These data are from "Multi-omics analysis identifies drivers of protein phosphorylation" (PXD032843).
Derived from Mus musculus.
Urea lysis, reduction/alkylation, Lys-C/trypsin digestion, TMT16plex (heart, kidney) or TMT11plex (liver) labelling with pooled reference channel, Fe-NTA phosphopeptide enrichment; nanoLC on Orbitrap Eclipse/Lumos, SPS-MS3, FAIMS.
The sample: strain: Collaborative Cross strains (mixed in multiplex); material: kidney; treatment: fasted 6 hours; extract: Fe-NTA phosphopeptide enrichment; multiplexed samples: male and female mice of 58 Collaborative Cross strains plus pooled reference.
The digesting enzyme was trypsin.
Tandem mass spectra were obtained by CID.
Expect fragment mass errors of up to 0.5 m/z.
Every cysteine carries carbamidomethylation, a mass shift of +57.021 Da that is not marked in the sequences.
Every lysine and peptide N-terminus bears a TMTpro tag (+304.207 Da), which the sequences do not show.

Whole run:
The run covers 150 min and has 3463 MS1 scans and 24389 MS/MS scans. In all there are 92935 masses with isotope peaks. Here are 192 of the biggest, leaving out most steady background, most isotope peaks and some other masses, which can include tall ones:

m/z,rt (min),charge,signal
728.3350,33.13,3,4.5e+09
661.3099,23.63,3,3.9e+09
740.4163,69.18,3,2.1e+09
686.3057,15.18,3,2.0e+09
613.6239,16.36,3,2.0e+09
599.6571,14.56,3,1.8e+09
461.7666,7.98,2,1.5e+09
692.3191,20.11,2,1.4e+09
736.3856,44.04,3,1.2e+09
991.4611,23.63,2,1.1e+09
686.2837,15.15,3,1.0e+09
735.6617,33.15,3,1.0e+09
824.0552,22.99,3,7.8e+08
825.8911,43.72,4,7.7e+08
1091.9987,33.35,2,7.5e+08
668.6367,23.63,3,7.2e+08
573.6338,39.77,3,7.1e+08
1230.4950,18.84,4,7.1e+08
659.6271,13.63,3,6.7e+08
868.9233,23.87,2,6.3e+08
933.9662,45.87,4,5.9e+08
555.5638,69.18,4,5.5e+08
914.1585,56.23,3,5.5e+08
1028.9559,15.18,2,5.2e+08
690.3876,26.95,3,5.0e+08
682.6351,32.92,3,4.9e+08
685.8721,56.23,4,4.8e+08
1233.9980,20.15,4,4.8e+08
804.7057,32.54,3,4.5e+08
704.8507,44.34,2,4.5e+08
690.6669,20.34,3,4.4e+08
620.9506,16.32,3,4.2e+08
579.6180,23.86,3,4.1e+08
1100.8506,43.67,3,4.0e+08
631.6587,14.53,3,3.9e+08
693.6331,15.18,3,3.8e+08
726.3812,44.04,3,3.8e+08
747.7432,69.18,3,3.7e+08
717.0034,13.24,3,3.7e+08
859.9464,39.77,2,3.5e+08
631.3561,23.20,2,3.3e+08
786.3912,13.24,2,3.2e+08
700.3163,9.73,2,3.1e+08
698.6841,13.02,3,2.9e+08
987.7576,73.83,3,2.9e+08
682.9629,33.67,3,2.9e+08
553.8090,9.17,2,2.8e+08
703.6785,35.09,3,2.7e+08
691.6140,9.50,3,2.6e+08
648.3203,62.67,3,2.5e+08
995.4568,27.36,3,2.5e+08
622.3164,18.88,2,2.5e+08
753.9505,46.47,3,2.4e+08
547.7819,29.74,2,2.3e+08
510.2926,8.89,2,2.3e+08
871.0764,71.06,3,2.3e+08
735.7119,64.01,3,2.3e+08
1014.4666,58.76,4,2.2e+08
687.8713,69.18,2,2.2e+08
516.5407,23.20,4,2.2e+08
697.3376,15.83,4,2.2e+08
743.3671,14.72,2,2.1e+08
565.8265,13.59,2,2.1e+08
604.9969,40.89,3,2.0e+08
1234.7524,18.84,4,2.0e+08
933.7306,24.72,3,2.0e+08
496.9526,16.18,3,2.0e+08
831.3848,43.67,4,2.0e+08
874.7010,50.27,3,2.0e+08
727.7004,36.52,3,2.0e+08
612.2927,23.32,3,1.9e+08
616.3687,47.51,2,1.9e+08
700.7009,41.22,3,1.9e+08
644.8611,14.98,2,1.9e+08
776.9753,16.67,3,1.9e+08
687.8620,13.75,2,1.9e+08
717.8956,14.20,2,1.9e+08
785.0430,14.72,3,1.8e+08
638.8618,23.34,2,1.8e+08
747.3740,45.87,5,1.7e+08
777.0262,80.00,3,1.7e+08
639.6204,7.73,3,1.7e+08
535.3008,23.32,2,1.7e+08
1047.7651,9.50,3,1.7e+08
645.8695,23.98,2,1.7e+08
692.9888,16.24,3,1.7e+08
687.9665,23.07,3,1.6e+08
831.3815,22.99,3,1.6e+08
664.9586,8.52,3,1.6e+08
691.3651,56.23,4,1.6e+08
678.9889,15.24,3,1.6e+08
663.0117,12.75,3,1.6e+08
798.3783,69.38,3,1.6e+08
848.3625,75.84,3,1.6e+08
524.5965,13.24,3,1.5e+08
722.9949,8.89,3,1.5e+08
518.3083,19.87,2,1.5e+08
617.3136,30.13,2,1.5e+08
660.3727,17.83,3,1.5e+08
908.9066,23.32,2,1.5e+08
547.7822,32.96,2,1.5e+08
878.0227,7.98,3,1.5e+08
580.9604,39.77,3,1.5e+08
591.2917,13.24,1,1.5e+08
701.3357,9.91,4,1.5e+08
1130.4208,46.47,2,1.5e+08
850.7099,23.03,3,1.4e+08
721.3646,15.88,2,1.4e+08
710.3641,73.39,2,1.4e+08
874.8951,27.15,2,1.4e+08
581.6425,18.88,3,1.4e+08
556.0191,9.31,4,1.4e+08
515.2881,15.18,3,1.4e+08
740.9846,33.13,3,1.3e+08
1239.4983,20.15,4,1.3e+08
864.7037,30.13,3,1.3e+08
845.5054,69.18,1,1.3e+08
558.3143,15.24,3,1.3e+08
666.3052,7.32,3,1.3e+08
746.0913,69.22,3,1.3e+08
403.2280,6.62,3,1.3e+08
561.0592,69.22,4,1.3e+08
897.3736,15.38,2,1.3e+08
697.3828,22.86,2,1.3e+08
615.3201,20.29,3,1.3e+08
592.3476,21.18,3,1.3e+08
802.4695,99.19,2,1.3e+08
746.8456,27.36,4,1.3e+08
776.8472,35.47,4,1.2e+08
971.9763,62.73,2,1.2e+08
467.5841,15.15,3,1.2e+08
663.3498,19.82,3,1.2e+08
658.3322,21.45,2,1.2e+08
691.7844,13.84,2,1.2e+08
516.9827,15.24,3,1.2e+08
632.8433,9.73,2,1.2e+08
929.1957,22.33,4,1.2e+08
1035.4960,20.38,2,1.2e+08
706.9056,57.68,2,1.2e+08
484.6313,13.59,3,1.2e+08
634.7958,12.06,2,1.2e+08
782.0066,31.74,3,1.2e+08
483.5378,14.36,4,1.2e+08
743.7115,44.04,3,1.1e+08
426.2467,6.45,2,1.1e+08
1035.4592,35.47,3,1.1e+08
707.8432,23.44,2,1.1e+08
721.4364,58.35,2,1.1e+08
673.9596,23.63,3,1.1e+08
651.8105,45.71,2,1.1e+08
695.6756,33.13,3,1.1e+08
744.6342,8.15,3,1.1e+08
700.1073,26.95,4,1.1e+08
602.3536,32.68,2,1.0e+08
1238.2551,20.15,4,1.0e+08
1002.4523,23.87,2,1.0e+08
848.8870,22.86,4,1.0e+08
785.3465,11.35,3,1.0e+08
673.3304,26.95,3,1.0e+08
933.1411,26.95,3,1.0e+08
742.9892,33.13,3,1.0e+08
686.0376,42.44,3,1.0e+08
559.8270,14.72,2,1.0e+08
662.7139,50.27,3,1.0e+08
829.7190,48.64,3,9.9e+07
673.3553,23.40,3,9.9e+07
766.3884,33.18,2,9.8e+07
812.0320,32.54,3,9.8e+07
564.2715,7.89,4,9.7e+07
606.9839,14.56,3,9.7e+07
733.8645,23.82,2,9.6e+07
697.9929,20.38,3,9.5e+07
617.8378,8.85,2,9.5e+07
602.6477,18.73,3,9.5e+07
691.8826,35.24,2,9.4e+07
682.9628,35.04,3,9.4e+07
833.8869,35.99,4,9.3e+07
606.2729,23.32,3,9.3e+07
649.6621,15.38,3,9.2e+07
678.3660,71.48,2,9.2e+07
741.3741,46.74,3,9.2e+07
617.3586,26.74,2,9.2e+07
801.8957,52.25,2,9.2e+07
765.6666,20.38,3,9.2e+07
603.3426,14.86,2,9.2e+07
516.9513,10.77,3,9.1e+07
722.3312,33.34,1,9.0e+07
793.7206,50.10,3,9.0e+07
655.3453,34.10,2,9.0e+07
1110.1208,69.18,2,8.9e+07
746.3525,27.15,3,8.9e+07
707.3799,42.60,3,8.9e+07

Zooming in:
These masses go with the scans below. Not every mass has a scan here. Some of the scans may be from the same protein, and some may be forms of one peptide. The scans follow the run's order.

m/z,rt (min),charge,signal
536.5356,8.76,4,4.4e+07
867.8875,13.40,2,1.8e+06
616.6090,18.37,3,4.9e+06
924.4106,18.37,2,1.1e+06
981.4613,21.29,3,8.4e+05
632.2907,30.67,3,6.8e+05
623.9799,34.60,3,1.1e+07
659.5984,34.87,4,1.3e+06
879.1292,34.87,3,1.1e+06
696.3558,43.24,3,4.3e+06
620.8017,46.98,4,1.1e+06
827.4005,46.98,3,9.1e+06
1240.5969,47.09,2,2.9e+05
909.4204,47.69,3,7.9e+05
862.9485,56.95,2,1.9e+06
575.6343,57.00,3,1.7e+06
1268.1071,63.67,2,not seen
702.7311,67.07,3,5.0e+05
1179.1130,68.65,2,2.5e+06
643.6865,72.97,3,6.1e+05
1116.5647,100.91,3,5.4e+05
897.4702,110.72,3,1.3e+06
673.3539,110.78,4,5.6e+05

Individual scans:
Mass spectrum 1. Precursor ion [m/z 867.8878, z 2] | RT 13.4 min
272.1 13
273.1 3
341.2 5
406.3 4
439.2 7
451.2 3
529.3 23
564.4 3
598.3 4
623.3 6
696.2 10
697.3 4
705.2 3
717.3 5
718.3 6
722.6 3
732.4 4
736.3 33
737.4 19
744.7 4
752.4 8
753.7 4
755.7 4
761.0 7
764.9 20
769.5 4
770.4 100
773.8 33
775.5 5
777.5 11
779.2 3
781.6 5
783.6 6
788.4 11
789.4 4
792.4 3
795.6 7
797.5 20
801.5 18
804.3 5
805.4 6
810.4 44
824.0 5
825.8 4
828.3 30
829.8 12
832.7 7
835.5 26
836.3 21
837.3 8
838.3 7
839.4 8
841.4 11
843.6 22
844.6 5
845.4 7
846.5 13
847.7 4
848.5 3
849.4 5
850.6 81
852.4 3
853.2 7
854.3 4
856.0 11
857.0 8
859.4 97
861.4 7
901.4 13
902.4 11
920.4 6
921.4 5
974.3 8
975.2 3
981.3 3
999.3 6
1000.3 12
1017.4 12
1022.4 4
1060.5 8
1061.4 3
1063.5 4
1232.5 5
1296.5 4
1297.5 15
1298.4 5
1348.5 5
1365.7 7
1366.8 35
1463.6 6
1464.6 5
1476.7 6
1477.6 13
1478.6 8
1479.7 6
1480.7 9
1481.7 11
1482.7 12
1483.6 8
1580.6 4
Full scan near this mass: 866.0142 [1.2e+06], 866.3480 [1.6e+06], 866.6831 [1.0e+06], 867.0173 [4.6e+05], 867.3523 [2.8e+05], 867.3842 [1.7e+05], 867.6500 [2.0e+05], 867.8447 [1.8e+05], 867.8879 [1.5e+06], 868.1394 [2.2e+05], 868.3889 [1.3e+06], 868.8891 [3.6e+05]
Labelled peaks: 272.1: y2 +PR | 439.2: y3 +S[Phospho] | 999.3: y8 | 406.3: b1 +T | 564.4: b3 +GT | 736.3: b5 +GD | 849.4: b6 +I | 920.4: b7 +A | 1296.5: b10 +TCD | 1463.6: b11 +S[Phospho] | 341.2: y3-H3PO4 | 696.2: y5-H2O | 717.3: y6-H3PO4 | 788.4: y7-H3PO4 | 901.4: y8-H3PO4 | 718.3: b5-H2O | 1365.7: b11-H3PO4 | 737.4: b5 M+1 | 789.4: y7-H3PO4 M+1 | 1464.6: b11 M+1
Candidates, best first: {"TGTGDIATCDS[Phospho]PR": "99%"}

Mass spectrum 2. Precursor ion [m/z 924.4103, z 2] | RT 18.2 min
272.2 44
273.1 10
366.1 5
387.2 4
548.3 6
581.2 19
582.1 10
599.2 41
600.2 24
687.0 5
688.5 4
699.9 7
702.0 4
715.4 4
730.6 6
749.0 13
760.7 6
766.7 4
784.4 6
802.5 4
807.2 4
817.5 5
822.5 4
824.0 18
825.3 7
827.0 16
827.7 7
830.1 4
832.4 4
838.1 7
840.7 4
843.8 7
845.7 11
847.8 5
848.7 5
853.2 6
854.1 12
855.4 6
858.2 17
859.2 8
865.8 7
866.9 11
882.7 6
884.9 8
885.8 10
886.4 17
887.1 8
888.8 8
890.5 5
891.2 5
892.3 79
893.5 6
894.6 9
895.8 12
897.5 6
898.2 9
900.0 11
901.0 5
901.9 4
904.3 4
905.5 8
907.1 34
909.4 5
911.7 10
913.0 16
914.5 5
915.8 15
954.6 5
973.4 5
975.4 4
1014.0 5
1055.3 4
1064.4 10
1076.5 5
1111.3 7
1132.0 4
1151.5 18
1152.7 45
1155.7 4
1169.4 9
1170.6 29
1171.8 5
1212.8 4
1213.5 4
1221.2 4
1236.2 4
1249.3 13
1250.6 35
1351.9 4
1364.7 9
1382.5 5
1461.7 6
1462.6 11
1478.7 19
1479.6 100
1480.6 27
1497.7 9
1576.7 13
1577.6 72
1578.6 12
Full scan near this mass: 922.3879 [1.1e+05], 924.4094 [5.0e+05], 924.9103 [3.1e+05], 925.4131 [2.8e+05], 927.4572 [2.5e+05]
Labelled peaks: 272.2: y2 +PR | 387.2: y3 +D | 599.2: y5 +PD | 858.2: b4 | 1249.3: b7 +LYD | 1461.7: b9 +PD | 1576.7: b10 +D | 581.2: y5-H2O | 973.4: y8-NH3 | 1151.5: b7-H3PO4 | 1478.7: b10-H3PO4 | 715.4: a3 | 859.2: b4 M+1
Candidates, best first: {"S[Phospho]RDDLYDPDDPR": "85%"}

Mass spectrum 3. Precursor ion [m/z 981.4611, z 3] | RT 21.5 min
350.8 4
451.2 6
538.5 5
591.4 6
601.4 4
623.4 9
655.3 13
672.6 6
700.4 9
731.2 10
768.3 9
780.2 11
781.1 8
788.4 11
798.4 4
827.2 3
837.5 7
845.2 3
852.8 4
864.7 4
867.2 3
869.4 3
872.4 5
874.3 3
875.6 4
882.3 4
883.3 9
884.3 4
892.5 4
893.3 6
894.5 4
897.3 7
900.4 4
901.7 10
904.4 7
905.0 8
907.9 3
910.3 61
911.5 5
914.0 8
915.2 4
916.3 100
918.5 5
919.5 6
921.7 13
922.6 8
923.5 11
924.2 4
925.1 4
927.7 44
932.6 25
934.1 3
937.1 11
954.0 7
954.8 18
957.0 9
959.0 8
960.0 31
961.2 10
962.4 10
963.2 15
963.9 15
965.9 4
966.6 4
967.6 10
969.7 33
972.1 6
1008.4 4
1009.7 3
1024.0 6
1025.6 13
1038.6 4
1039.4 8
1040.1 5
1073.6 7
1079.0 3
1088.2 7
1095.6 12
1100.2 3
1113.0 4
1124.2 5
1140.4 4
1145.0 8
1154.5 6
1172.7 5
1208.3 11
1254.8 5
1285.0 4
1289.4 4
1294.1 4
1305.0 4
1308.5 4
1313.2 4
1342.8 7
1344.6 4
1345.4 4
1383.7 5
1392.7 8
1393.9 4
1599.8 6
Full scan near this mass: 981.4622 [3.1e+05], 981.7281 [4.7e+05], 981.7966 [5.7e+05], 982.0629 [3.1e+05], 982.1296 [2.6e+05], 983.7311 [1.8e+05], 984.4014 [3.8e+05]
Labelled peaks: 451.2: y1 +K | 655.3: y3 +GM[Oxidation] | 768.3: y4 +L | 897.3: y5 +E | 1025.6: y6 +Q | 1140.4: y7 +D | 1383.7: y9 +EN | 1599.8: y11 +TD | 921.7: y13^2+ +QD | 798.4: b4 | 901.7: b13^2+ | 601.4: b3-H3PO4 | 700.4: b4-H3PO4 | 623.4: b9-H3PO4^2+ | 731.2: b11-H3PO4^2+ | 852.8: b13-H3PO4^2+ | 910.3: b14-H3PO4^2+ | 1039.4: b16-H3PO4^2+ | 1095.6: b17-H3PO4^2+ | 1124.2: b18-H3PO4^2+ | 780.2: b11^2+ or b4-H2O
Candidates, best first: {"RAS[Phospho]VSTNQDTDENDQELGM[Oxidation]K": "55%", "RASVS[Phospho]TNQDTDENDQELGM[Oxidation]K": "20%", "RASVST[Phospho]NQDTDENDQELGM[Oxidation]K": "20%"}
Same sequence; the site is what is uncertain.

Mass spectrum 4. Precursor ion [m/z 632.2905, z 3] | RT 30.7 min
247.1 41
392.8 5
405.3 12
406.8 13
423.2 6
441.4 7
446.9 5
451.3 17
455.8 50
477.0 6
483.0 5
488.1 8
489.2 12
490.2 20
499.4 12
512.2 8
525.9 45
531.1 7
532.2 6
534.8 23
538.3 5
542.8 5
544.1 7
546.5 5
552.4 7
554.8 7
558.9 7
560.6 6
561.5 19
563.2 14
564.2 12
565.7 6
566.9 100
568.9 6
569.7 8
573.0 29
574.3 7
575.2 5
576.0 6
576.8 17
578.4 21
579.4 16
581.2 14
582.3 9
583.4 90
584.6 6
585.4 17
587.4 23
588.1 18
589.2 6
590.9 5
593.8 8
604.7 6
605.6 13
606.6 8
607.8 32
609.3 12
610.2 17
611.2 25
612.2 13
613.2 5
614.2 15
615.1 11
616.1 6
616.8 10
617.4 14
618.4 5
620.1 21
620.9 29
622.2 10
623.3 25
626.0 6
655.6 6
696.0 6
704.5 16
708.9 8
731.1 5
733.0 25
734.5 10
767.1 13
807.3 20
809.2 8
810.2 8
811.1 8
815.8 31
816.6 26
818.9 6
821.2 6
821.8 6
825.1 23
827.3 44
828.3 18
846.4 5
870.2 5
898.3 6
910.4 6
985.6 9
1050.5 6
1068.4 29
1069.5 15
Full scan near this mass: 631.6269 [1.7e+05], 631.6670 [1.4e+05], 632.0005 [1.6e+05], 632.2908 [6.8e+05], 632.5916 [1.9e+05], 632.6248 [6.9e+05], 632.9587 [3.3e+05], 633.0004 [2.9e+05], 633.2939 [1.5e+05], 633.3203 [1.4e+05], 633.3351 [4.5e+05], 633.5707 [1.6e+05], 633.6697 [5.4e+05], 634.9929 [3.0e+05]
Labelled peaks: 247.1: y2 +PM | 488.1: y5 +GPS | 827.3: y8 +PQN | 898.3: y9 +A | 985.6: y10 +S | 587.4: b2 +TT[Phospho] | 910.4: b5 +PPE | 455.8: b5^2+ | 1068.4: b7 +SA | 583.4: b8^2+ +P | 704.5: b10^2+ +QN | 733.0: b11^2+ +G | 825.1: b13^2+ +PS | 489.2: b2-H3PO4 | 525.9: b7-H2O^2+ | 815.8: b13-H2O^2+ | 534.8: b7^2+ or b8-H3PO4^2+ | 828.3: y8 M+1 | 1069.5: b7 M+1
Candidates, best first: {"TT[Phospho]PPESAPQNGPSPM": "55%", "T[Phospho]TPPESAPQNGPSPM": "20%"}
Same sequence; the site is what is uncertain.

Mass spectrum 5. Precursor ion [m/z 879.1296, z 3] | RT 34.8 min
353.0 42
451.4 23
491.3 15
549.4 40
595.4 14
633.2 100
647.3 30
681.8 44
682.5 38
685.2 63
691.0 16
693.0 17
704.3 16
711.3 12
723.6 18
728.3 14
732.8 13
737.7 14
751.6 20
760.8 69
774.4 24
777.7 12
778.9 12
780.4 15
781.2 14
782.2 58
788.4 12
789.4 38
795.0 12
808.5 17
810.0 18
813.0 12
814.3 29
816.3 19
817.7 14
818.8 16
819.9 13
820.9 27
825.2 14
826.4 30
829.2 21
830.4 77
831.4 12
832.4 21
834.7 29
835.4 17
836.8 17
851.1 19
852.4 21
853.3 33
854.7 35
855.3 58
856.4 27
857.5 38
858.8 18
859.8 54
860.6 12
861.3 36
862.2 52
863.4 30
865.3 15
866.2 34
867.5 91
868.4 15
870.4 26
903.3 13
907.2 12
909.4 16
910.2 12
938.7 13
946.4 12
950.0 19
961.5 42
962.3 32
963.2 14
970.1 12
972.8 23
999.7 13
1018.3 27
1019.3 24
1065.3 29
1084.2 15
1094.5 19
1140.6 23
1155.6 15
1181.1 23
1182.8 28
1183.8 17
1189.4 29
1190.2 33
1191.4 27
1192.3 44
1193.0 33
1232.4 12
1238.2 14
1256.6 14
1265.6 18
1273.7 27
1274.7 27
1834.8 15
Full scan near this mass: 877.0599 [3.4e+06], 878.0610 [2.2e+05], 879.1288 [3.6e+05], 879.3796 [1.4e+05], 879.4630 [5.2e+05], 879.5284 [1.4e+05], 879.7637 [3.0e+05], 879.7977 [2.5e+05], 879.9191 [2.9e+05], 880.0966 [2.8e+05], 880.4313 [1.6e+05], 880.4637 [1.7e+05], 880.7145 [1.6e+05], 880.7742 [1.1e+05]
Labelled peaks: 451.4: y1 +K | 704.3: y3 +PR | 353.0: y3^2+ | 549.4: y6^2+ +PES[Phospho] | 1265.6: y8 +PA | 681.8: y9^2+ +P | 732.8: y10^2+ +T | 491.3: b2 +GE | 647.3: b4 +GV | 862.2: b6 +SQ | 961.5: b7 +V | 1273.7: b11 | 999.7: y6-H3PO4 | 1084.2: b19-H2O^2+ | 633.2: y8^2+ or y9-H3PO4^2+ | 863.4: b6 M+1 | 962.3: b7 M+1 | 1274.7: b11 M+1
Candidates, best first: {"GEGVSQVGPGTPPAPES[Phospho]PRK": "99%"}

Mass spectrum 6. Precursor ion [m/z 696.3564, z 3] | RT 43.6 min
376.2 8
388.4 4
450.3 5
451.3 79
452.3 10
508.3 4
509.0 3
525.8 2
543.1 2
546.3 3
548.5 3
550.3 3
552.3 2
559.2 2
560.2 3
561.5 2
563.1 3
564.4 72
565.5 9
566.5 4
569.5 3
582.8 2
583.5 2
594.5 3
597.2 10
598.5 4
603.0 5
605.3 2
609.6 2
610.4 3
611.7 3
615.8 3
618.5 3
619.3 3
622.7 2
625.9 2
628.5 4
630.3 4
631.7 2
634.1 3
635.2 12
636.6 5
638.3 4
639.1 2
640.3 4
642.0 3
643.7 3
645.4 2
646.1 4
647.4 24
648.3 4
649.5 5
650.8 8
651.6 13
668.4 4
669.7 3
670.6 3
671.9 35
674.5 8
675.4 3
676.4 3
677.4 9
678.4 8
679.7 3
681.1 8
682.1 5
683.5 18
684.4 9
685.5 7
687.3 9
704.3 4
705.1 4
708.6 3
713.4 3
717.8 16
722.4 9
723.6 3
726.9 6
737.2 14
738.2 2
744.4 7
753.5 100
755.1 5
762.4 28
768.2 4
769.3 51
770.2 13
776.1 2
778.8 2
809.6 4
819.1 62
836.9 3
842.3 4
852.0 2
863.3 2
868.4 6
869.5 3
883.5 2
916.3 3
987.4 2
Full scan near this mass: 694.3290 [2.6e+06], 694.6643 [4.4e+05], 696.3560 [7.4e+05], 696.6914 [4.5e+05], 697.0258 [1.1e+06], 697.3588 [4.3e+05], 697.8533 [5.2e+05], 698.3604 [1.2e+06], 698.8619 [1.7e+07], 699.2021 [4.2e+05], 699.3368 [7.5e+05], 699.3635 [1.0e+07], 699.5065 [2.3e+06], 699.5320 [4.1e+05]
Labelled peaks: 451.3: y1 +K | 564.4: y2 +L | 722.4: y4 +SA | 376.2: b1 +A | 640.3: b3 +S[Phospho]P | 769.3: b4 +E | 683.5: b10^2+ | 762.4: b12^2+ +SA | 819.1: b13^2+ +L | 674.5: b10-H2O^2+ | 717.8: b11-H2O^2+ | 753.5: b12-H2O^2+ | 452.3: y1 M+1 | 565.5: y2 M+1 | 723.6: y4 M+1 | 770.2: b4 M+1
Candidates, best first: {"AS[Phospho]PEPPDSAESALK": "65%", "ASPEPPDS[Phospho]AESALK": "35%"}
Same sequence; the site is what is uncertain.

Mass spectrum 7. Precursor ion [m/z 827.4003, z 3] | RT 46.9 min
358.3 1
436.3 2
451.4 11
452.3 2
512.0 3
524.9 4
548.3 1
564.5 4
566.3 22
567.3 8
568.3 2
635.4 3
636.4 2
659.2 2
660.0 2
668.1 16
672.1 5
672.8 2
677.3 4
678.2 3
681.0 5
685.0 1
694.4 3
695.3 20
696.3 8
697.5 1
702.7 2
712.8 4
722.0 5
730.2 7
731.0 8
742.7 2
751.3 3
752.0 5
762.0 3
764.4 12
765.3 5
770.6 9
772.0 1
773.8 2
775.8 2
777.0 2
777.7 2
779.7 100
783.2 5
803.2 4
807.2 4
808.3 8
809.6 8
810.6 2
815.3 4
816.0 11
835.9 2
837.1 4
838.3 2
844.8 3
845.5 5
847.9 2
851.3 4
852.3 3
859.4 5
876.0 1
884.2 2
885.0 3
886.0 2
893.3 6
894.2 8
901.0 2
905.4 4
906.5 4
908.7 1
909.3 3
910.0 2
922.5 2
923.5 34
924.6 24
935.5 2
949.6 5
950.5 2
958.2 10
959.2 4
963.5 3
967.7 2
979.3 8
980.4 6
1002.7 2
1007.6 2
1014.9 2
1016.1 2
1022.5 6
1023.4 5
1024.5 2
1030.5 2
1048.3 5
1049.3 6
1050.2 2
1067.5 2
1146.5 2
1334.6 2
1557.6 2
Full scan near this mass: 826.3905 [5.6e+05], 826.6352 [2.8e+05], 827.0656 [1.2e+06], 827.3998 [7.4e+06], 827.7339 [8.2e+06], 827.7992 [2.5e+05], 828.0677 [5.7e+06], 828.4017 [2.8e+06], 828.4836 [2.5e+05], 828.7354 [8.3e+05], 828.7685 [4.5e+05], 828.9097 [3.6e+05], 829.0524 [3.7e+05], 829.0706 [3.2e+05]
Labelled peaks: 451.4: y1 +K | 566.3: y2 +D | 695.3: y3 +E | 808.3: y4 +L | 923.5: y5 +D | 1022.5: y6 +V | 668.1: y9^2+ +PTN | 751.3: y10^2+ +S[Phospho] | 815.3: y11^2+ +Q | 436.3: b1 +M | 635.4: b3 +QA | 764.4: b4 +E | 851.3: b5 +S | 1146.5: b7 +QS[Phospho] | 1557.6: b11 | 779.7: b11^2+ | 893.3: b13^2+ +DL | 958.2: b14^2+ +E | 677.3: y3-H2O | 681.0: b10-H3PO4^2+ | 770.6: b11-H2O^2+ | 452.3: y1 M+1 | 567.3: y2 M+1 | 636.4: b3 M+1 | 696.3: y3 M+1 | 765.3: b4 M+1 | 924.6: y5 M+1 | 1023.4: y6 M+1
Candidates, best first: {"MQAESQS[Phospho]PTNVDLEDK": "99%"}

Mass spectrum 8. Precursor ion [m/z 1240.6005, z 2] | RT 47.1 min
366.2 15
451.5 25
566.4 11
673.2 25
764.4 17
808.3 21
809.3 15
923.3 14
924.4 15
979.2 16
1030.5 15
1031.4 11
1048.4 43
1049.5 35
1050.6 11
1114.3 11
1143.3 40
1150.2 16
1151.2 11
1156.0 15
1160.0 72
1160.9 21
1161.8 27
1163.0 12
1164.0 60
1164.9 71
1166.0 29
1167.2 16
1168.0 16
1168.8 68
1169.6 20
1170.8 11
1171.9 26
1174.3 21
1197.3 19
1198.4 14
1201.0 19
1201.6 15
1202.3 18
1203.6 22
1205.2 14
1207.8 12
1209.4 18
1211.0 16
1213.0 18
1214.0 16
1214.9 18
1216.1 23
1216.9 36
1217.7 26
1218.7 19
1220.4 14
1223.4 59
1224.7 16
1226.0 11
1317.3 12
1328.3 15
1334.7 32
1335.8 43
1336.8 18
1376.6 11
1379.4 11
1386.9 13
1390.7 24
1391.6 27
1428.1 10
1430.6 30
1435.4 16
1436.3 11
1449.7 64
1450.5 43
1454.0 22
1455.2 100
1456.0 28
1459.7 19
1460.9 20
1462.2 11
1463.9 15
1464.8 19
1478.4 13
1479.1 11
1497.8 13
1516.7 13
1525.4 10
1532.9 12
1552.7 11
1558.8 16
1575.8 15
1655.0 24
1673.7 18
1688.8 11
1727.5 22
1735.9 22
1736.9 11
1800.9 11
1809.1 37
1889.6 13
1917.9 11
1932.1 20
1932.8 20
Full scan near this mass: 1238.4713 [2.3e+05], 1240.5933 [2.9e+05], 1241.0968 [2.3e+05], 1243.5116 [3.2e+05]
Same neutral mass as scan 7, in a different charge state and at about the same time. Recurring here: scan 7's b4, y1, y2 and y4.
Labelled peaks: 451.5: y1 +K | 566.4: y2 +D | 808.3: y4 +LE | 1334.7: y9 | 764.4: b4 | 1048.4: b7-H3PO4 | 1459.7: b11-H3PO4 | 923.3: y5 or y13^2+ | 1049.5: b7-H3PO4 M+1
Candidates, best first: {"MQAESQS[Phospho]PTNVDLEDK": "70%", "MQAES[Phospho]QSPTNVDLEDK": "20%"}
Same sequence; the site is what is uncertain.

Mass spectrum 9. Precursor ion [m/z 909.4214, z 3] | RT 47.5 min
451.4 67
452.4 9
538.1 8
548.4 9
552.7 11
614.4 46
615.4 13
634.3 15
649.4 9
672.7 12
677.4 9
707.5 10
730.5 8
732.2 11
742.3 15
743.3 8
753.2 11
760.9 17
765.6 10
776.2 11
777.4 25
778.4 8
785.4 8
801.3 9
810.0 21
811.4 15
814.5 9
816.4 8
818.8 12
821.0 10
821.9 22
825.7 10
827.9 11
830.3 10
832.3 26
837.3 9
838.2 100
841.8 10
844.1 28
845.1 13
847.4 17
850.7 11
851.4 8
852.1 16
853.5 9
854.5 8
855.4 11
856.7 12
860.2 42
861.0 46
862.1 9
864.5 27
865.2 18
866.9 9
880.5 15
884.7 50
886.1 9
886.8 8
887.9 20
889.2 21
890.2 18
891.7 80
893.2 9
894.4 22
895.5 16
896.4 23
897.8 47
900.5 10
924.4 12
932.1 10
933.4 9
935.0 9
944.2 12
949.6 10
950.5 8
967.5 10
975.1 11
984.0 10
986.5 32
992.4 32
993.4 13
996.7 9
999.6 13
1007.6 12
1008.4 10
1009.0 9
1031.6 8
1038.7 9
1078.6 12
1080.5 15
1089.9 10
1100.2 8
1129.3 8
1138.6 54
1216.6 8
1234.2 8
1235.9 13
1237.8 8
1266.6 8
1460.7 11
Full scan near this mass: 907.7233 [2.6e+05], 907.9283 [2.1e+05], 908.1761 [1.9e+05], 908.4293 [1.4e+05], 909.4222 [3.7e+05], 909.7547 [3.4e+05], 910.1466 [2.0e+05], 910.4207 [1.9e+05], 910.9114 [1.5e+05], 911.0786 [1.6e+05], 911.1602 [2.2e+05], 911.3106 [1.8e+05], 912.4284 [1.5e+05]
Labelled peaks: 451.4: y1 +K | 614.4: y2 +Y | 986.5: y5 +DEQ | 1266.6: y7 +S[Phospho]L | 932.1: y13^2+ | 777.4: b5 | 864.5: b6 +S | 1460.7: b12 | 814.5: b13^2+ +S[Phospho] | 1138.6: b18^2+ | 853.5: y4-H2O | 765.6: b13-H3PO4^2+ | 821.9: b14-H3PO4^2+ | 452.4: y1 M+1 | 615.4: y2 M+1 | 778.4: b5 M+1
Candidates, best first: {"TGSNISGASS[Phospho]DVS[Phospho]LDEQYK": "50%", "TGSNISGAS[Phospho]SDVS[Phospho]LDEQYK": "40%", "TGSNISGAS[Phospho]S[Phospho]DVSLDEQYK": "5%"}
Same sequence; the site is what is uncertain.

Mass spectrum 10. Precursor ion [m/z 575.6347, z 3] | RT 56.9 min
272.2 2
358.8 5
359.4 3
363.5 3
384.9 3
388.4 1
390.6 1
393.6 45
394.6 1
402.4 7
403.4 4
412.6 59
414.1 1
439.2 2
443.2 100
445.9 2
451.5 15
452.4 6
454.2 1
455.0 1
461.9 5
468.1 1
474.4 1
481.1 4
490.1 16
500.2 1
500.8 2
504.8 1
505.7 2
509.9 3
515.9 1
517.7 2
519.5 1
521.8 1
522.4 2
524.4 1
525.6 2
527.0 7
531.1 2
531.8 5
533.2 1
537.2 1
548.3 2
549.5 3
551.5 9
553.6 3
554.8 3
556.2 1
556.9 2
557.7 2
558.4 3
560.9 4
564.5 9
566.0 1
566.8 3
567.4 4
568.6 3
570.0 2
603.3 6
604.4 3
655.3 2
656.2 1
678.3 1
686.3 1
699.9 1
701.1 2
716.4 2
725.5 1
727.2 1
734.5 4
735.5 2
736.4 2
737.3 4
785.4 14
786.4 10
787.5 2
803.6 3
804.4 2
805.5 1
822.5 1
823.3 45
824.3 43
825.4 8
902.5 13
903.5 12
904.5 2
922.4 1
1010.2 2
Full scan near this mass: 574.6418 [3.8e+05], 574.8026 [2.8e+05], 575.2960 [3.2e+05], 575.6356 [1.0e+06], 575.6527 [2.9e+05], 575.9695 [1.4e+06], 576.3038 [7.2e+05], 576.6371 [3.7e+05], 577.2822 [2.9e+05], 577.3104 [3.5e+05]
Labelled peaks: 655.3: y5 | 823.3: y7 +PA | 412.6: y7^2+ | 461.9: y8^2+ +V | 603.3: b3 +LAN | 803.6: b5 +IS | 902.5: b6 +V | 451.5: b6^2+ | 785.4: b5-H2O | 656.2: y5 M+1
Candidates, best first: {"LANISVPASES[Phospho]PR": "90%", "LANISVPAS[Phospho]ESPR": "5%"}
Same sequence; the site is what is uncertain.

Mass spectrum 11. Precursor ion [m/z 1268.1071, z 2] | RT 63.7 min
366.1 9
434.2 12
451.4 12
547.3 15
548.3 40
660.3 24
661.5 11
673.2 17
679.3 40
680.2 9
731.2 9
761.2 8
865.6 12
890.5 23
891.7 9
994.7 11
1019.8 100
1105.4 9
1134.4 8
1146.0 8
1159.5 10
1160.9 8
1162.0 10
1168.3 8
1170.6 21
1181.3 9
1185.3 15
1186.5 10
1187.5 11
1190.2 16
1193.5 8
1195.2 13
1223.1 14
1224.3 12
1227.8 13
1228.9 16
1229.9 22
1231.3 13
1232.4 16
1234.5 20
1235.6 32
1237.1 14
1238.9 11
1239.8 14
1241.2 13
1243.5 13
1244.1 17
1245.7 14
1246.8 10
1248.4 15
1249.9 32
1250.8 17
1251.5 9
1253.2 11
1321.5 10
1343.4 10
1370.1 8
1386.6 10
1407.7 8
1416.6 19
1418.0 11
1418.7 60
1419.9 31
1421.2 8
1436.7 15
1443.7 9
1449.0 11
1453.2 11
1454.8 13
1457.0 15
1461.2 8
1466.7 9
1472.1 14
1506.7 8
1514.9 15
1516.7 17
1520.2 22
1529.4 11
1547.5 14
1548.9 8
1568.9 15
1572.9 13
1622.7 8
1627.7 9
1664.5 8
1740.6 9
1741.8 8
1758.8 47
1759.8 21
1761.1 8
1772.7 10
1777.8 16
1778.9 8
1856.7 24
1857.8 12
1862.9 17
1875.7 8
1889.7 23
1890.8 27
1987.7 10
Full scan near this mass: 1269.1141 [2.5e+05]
Labelled peaks: 451.4: y1 +K | 548.3: y2 +P | 679.3: y3 +M | 1516.7: y10 | 1875.7: y13 +TEE | 434.2: b1 +E | 547.3: b2 +I | 660.3: b3 +I | 761.2: b4 +T | 890.5: b5 +E | 1741.8: b12 | 1856.7: b13 +D | 1987.7: b14 +M | 1235.6: y8-NH3 | 1418.7: y10-H3PO4 | 1777.8: y13-H3PO4 | 1443.7: b10-H3PO4 | 1758.8: b13-H3PO4 | 1889.7: b14-H3PO4 | 661.5: b3 M+1 | 680.2: y3 M+1 | 891.7: b5 M+1 | 1419.9: y10-H3PO4 M+1 | 1759.8: b13-H3PO4 M+1 | 1778.9: y13-H3PO4 M+1
Candidates, best first: {"EIITEEPS[Phospho]EEEADMPK": "99%"}

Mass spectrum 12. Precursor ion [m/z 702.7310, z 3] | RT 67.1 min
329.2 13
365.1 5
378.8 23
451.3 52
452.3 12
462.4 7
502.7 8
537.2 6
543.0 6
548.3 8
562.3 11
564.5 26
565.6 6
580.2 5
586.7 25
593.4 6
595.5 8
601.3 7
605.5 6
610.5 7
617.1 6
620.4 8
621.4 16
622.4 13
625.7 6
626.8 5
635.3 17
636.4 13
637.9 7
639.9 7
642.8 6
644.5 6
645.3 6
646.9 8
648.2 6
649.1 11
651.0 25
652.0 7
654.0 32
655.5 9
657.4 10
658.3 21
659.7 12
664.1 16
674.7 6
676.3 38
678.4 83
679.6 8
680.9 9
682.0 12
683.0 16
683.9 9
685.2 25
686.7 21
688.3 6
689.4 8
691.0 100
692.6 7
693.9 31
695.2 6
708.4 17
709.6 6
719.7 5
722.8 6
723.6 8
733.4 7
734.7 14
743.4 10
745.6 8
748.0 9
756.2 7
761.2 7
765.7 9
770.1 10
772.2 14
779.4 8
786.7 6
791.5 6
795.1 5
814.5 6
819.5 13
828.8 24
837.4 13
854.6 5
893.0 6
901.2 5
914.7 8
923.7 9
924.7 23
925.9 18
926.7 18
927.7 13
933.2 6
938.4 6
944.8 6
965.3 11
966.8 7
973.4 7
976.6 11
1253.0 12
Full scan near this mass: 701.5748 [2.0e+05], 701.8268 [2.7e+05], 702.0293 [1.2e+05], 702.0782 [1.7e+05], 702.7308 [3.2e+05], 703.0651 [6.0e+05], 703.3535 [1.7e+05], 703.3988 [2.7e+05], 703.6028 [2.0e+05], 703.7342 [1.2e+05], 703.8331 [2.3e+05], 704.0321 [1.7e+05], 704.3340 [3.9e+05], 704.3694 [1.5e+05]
Labelled peaks: 451.3: y1 +K | 564.5: y2 +L | 621.4: y3 +G | 708.4: y4 +S | 676.3: y10^2+ | 854.6: b4 | 635.3: b8^2+ | 743.4: b10^2+ +ES | 772.2: b11^2+ +G | 828.8: b12^2+ +L | 657.4: b3-H3PO4 | 329.2: b3-H3PO4^2+ | 562.3: b7-H2O^2+ | 651.0: b9-H3PO4^2+ | 691.0: b9-H2O^2+ | 779.4: b12-H3PO4^2+ | 819.5: y5-H2O or b12-H2O^2+ | 837.4: y5 or b4-NH3 | 452.3: y1 M+1 | 565.6: y2 M+1 | 709.6: y4 M+1
Candidates, best first: {"RLT[Phospho]VSSLQESGLK": "85%", "RLTVSS[Phospho]LQESGLK": "10%", "RLTVS[Phospho]SLQESGLK": "5%"}
Same sequence; the site is what is uncertain.

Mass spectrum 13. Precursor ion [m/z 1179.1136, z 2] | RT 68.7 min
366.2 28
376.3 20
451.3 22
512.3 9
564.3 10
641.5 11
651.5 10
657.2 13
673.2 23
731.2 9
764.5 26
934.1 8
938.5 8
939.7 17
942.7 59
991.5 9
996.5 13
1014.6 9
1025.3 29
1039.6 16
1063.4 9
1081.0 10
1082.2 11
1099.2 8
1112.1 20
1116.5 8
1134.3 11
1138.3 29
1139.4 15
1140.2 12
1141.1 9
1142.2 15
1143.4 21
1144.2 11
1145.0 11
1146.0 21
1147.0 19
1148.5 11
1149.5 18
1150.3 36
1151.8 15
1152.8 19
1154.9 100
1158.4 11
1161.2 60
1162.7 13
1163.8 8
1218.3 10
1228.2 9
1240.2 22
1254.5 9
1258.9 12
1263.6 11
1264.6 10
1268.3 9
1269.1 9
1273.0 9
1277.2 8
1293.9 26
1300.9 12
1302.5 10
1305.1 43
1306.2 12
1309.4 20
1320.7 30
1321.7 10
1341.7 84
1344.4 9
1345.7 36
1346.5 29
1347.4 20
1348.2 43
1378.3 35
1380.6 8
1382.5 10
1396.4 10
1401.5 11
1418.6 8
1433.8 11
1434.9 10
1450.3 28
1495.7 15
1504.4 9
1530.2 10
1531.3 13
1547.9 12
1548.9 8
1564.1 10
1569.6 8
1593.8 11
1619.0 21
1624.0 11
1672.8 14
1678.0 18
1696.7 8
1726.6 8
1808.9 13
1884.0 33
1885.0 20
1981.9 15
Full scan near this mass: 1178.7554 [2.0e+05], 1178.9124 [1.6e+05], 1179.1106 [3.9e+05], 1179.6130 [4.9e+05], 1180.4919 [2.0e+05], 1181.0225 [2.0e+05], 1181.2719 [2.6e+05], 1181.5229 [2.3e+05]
Labelled peaks: 451.3: y1 +K | 564.3: y2 +L | 651.5: y3 +S | 764.5: y4 +L | 1039.6: y6 +CD | 1263.6: y8 +SH | 1320.7: y9 +G | 1433.8: y10 +I | 1547.9: y11 +N | 1619.0: y12 +A | 1981.9: y15 +PS[Phospho]V | 991.5: y15^2+ | 376.3: b1 +A | 1593.8: b12 | 1884.0: y15-H3PO4 | 942.7: y15-H3PO4^2+ | 641.5: b4-H3PO4 | 939.7: b7-H3PO4 | 996.5: b8-H3PO4 | 1380.6: b11-H3PO4 | 1495.7: b12-H3PO4 | 1808.9: b15-H3PO4 | 1264.6: y8 M+1 | 1321.7: y9 M+1 | 1434.9: y10 M+1 | 1548.9: y11 M+1
Candidates, best first: {"APS[Phospho]VANIGSHCDLSLK": "99%"}

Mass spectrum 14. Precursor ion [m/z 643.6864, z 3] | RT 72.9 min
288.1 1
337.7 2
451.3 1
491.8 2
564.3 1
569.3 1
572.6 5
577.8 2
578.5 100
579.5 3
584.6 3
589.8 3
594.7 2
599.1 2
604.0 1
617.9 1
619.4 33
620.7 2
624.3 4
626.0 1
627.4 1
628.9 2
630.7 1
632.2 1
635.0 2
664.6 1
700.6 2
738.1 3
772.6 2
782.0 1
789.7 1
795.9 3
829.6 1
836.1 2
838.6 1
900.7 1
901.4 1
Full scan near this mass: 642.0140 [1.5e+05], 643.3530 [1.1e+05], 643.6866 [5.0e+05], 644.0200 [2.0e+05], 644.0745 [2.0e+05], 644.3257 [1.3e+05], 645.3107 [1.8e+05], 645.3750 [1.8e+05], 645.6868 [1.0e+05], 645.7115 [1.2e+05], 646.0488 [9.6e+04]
Labelled peaks: nothing assigned
Candidates, best first: unidentified

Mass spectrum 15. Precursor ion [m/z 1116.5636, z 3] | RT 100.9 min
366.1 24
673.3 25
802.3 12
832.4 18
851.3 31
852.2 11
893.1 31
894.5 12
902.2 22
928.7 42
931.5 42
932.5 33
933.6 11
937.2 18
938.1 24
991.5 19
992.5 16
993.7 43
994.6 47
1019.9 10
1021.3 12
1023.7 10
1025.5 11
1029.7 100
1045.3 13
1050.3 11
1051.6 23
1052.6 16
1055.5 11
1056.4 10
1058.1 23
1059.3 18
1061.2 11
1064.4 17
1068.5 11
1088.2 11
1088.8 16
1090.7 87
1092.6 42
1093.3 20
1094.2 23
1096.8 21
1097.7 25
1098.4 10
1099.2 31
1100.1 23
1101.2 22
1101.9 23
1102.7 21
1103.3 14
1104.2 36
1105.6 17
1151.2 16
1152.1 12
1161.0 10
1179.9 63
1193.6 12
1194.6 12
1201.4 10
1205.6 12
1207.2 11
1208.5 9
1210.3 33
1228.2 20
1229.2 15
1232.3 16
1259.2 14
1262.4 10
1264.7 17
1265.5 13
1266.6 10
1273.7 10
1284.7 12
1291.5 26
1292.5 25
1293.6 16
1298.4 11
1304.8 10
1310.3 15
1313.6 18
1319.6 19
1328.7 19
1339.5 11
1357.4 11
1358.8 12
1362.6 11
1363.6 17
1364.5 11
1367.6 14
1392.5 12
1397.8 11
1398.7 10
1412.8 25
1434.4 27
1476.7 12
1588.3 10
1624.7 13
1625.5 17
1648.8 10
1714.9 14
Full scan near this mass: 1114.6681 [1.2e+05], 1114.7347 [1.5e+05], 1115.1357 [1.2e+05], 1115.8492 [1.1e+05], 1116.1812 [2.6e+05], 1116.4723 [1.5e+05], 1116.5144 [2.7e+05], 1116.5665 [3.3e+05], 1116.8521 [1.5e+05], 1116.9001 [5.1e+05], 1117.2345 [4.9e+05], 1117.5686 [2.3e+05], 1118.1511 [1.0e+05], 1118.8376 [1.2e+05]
Labelled peaks: 894.5: y7 | 991.5: y8 +P | 1291.5: y11 +GDQ | 1362.6: y12 +A | 938.1: y17^2+ | 832.4: b5 | 931.5: b6 +V | 851.3: b13^2+ | 937.2: b15^2+ +TA | 993.7: b16^2+ +L | 1193.6: y11-H3PO4 | 1264.7: y12-H3PO4 | 1265.5: y12-H3PO4 M+1 | 1292.5: y11 M+1
Candidates, best first: {"FGGEHVPNSPFQVTALAGDQPTVQT[Phospho]PLR": "70%", "FGGEHVPNSPFQVTALAGDQPT[Phospho]VQTPLR": "30%"}
Same sequence; the site is what is uncertain.

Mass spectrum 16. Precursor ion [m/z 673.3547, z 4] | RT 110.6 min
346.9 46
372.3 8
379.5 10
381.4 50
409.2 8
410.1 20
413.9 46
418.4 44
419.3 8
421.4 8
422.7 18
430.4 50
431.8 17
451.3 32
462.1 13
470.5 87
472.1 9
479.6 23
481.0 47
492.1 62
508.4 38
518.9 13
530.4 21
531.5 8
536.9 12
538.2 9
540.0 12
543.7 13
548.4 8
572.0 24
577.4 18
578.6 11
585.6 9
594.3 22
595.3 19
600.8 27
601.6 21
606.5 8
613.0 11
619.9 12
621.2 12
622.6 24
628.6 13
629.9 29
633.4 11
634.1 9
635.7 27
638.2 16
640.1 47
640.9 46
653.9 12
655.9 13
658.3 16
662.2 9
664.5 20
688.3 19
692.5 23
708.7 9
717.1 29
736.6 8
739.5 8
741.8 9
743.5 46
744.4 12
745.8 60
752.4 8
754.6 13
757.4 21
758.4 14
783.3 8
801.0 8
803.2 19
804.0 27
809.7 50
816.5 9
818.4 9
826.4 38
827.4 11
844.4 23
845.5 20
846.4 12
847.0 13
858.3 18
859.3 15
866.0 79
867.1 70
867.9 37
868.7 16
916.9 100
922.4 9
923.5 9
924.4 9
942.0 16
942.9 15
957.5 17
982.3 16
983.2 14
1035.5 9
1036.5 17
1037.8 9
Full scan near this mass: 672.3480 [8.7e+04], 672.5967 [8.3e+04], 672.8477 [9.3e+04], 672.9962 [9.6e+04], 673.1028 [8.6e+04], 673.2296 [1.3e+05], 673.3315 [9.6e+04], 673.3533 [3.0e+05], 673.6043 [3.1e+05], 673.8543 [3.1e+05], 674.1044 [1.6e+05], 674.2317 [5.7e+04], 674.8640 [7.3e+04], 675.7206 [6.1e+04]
Labelled peaks: 451.3: y1 +K | 508.4: y2 +G | 692.5: y4 +PS | 346.9: y4^2+ | 430.4: y5^2+ +S[Phospho] | 481.0: y6^2+ +T | 629.9: y9^2+ +AQV | 745.8: y11^2+ +MT | 418.4: b1 +I | 757.4: b4 +PEI | 844.4: b5 +S | 957.5: b6 +I | 717.1: b10^2+ | 752.4: b11^2+ +A | 866.0: b13^2+ +QV | 916.9: b14^2+ +T | 743.5: b11-H2O^2+ | 816.5: b12^2+ or a5 | 419.3: b1 M+1 | 758.4: b4 M+1
Candidates, best first: {"IPEISIQDMTAQVTS[Phospho]PSGK": "95%"}

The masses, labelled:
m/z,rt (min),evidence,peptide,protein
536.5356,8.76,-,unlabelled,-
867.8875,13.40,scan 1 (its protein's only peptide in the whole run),TGTGDIATCDS[Phospho]PR,Arhgef12 (rests on one peptide)
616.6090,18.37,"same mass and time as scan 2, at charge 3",S[Phospho]RDDLYDPDDPR,Lsr
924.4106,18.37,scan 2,S[Phospho]RDDLYDPDDPR,Lsr
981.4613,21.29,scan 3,RAS[Phospho]VSTNQDTDENDQELGM[Oxidation]K (site uncertain),Tnks1bp1
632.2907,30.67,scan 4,TT[Phospho]PPESAPQNGPSPM (uncertain),"Irf2bpl, if the peptide is right"
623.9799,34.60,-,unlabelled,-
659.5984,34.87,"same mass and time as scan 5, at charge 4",GEGVSQVGPGTPPAPES[Phospho]PRK,Tnks1bp1
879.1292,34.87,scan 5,GEGVSQVGPGTPPAPES[Phospho]PRK,Tnks1bp1
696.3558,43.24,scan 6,AS[Phospho]PEPPDSAESALK (site uncertain),Irf2bpl
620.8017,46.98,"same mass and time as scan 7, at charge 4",MQAESQS[Phospho]PTNVDLEDK,Tnks1bp1
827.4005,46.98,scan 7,MQAESQS[Phospho]PTNVDLEDK,Tnks1bp1
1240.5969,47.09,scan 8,MQAESQS[Phospho]PTNVDLEDK (site uncertain),Tnks1bp1
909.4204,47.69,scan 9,TGSNISGASS[Phospho]DVS[Phospho]LDEQYK (site uncertain),Osbp
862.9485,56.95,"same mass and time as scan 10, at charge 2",LANISVPASES[Phospho]PR (site uncertain),Tnks1bp1
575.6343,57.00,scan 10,LANISVPASES[Phospho]PR (site uncertain),Tnks1bp1
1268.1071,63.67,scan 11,EIITEEPS[Phospho]EEEADMPK,Ddx21
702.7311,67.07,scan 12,RLT[Phospho]VSSLQESGLK (site uncertain),Flna
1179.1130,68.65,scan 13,APS[Phospho]VANIGSHCDLSLK,Flna
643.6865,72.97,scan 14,unlabelled,-
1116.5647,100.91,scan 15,FGGEHVPNSPFQVTALAGDQPTVQT[Phospho]PLR (site uncertain),Flna
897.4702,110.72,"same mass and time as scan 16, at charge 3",IPEISIQDMTAQVTS[Phospho]PSGK,Flna
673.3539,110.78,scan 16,IPEISIQDMTAQVTS[Phospho]PSGK,Flna

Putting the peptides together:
- Scans 3, 5, 7, 8 and 10: 4 peptides of 182 kDa tankyrase-1-binding protein (Tnks1bp1, P58871). These scans cover residues 290-302, 523-542, 885-904 and 1057-1072 of its 1720 residues.
- Scans 12, 13, 15 and 16: 4 peptides of Filamin-A (Flna, Q8BTM8). These scans cover residues 1726-1753, 2150-2184 and 2334-2346 of its 2647 residues.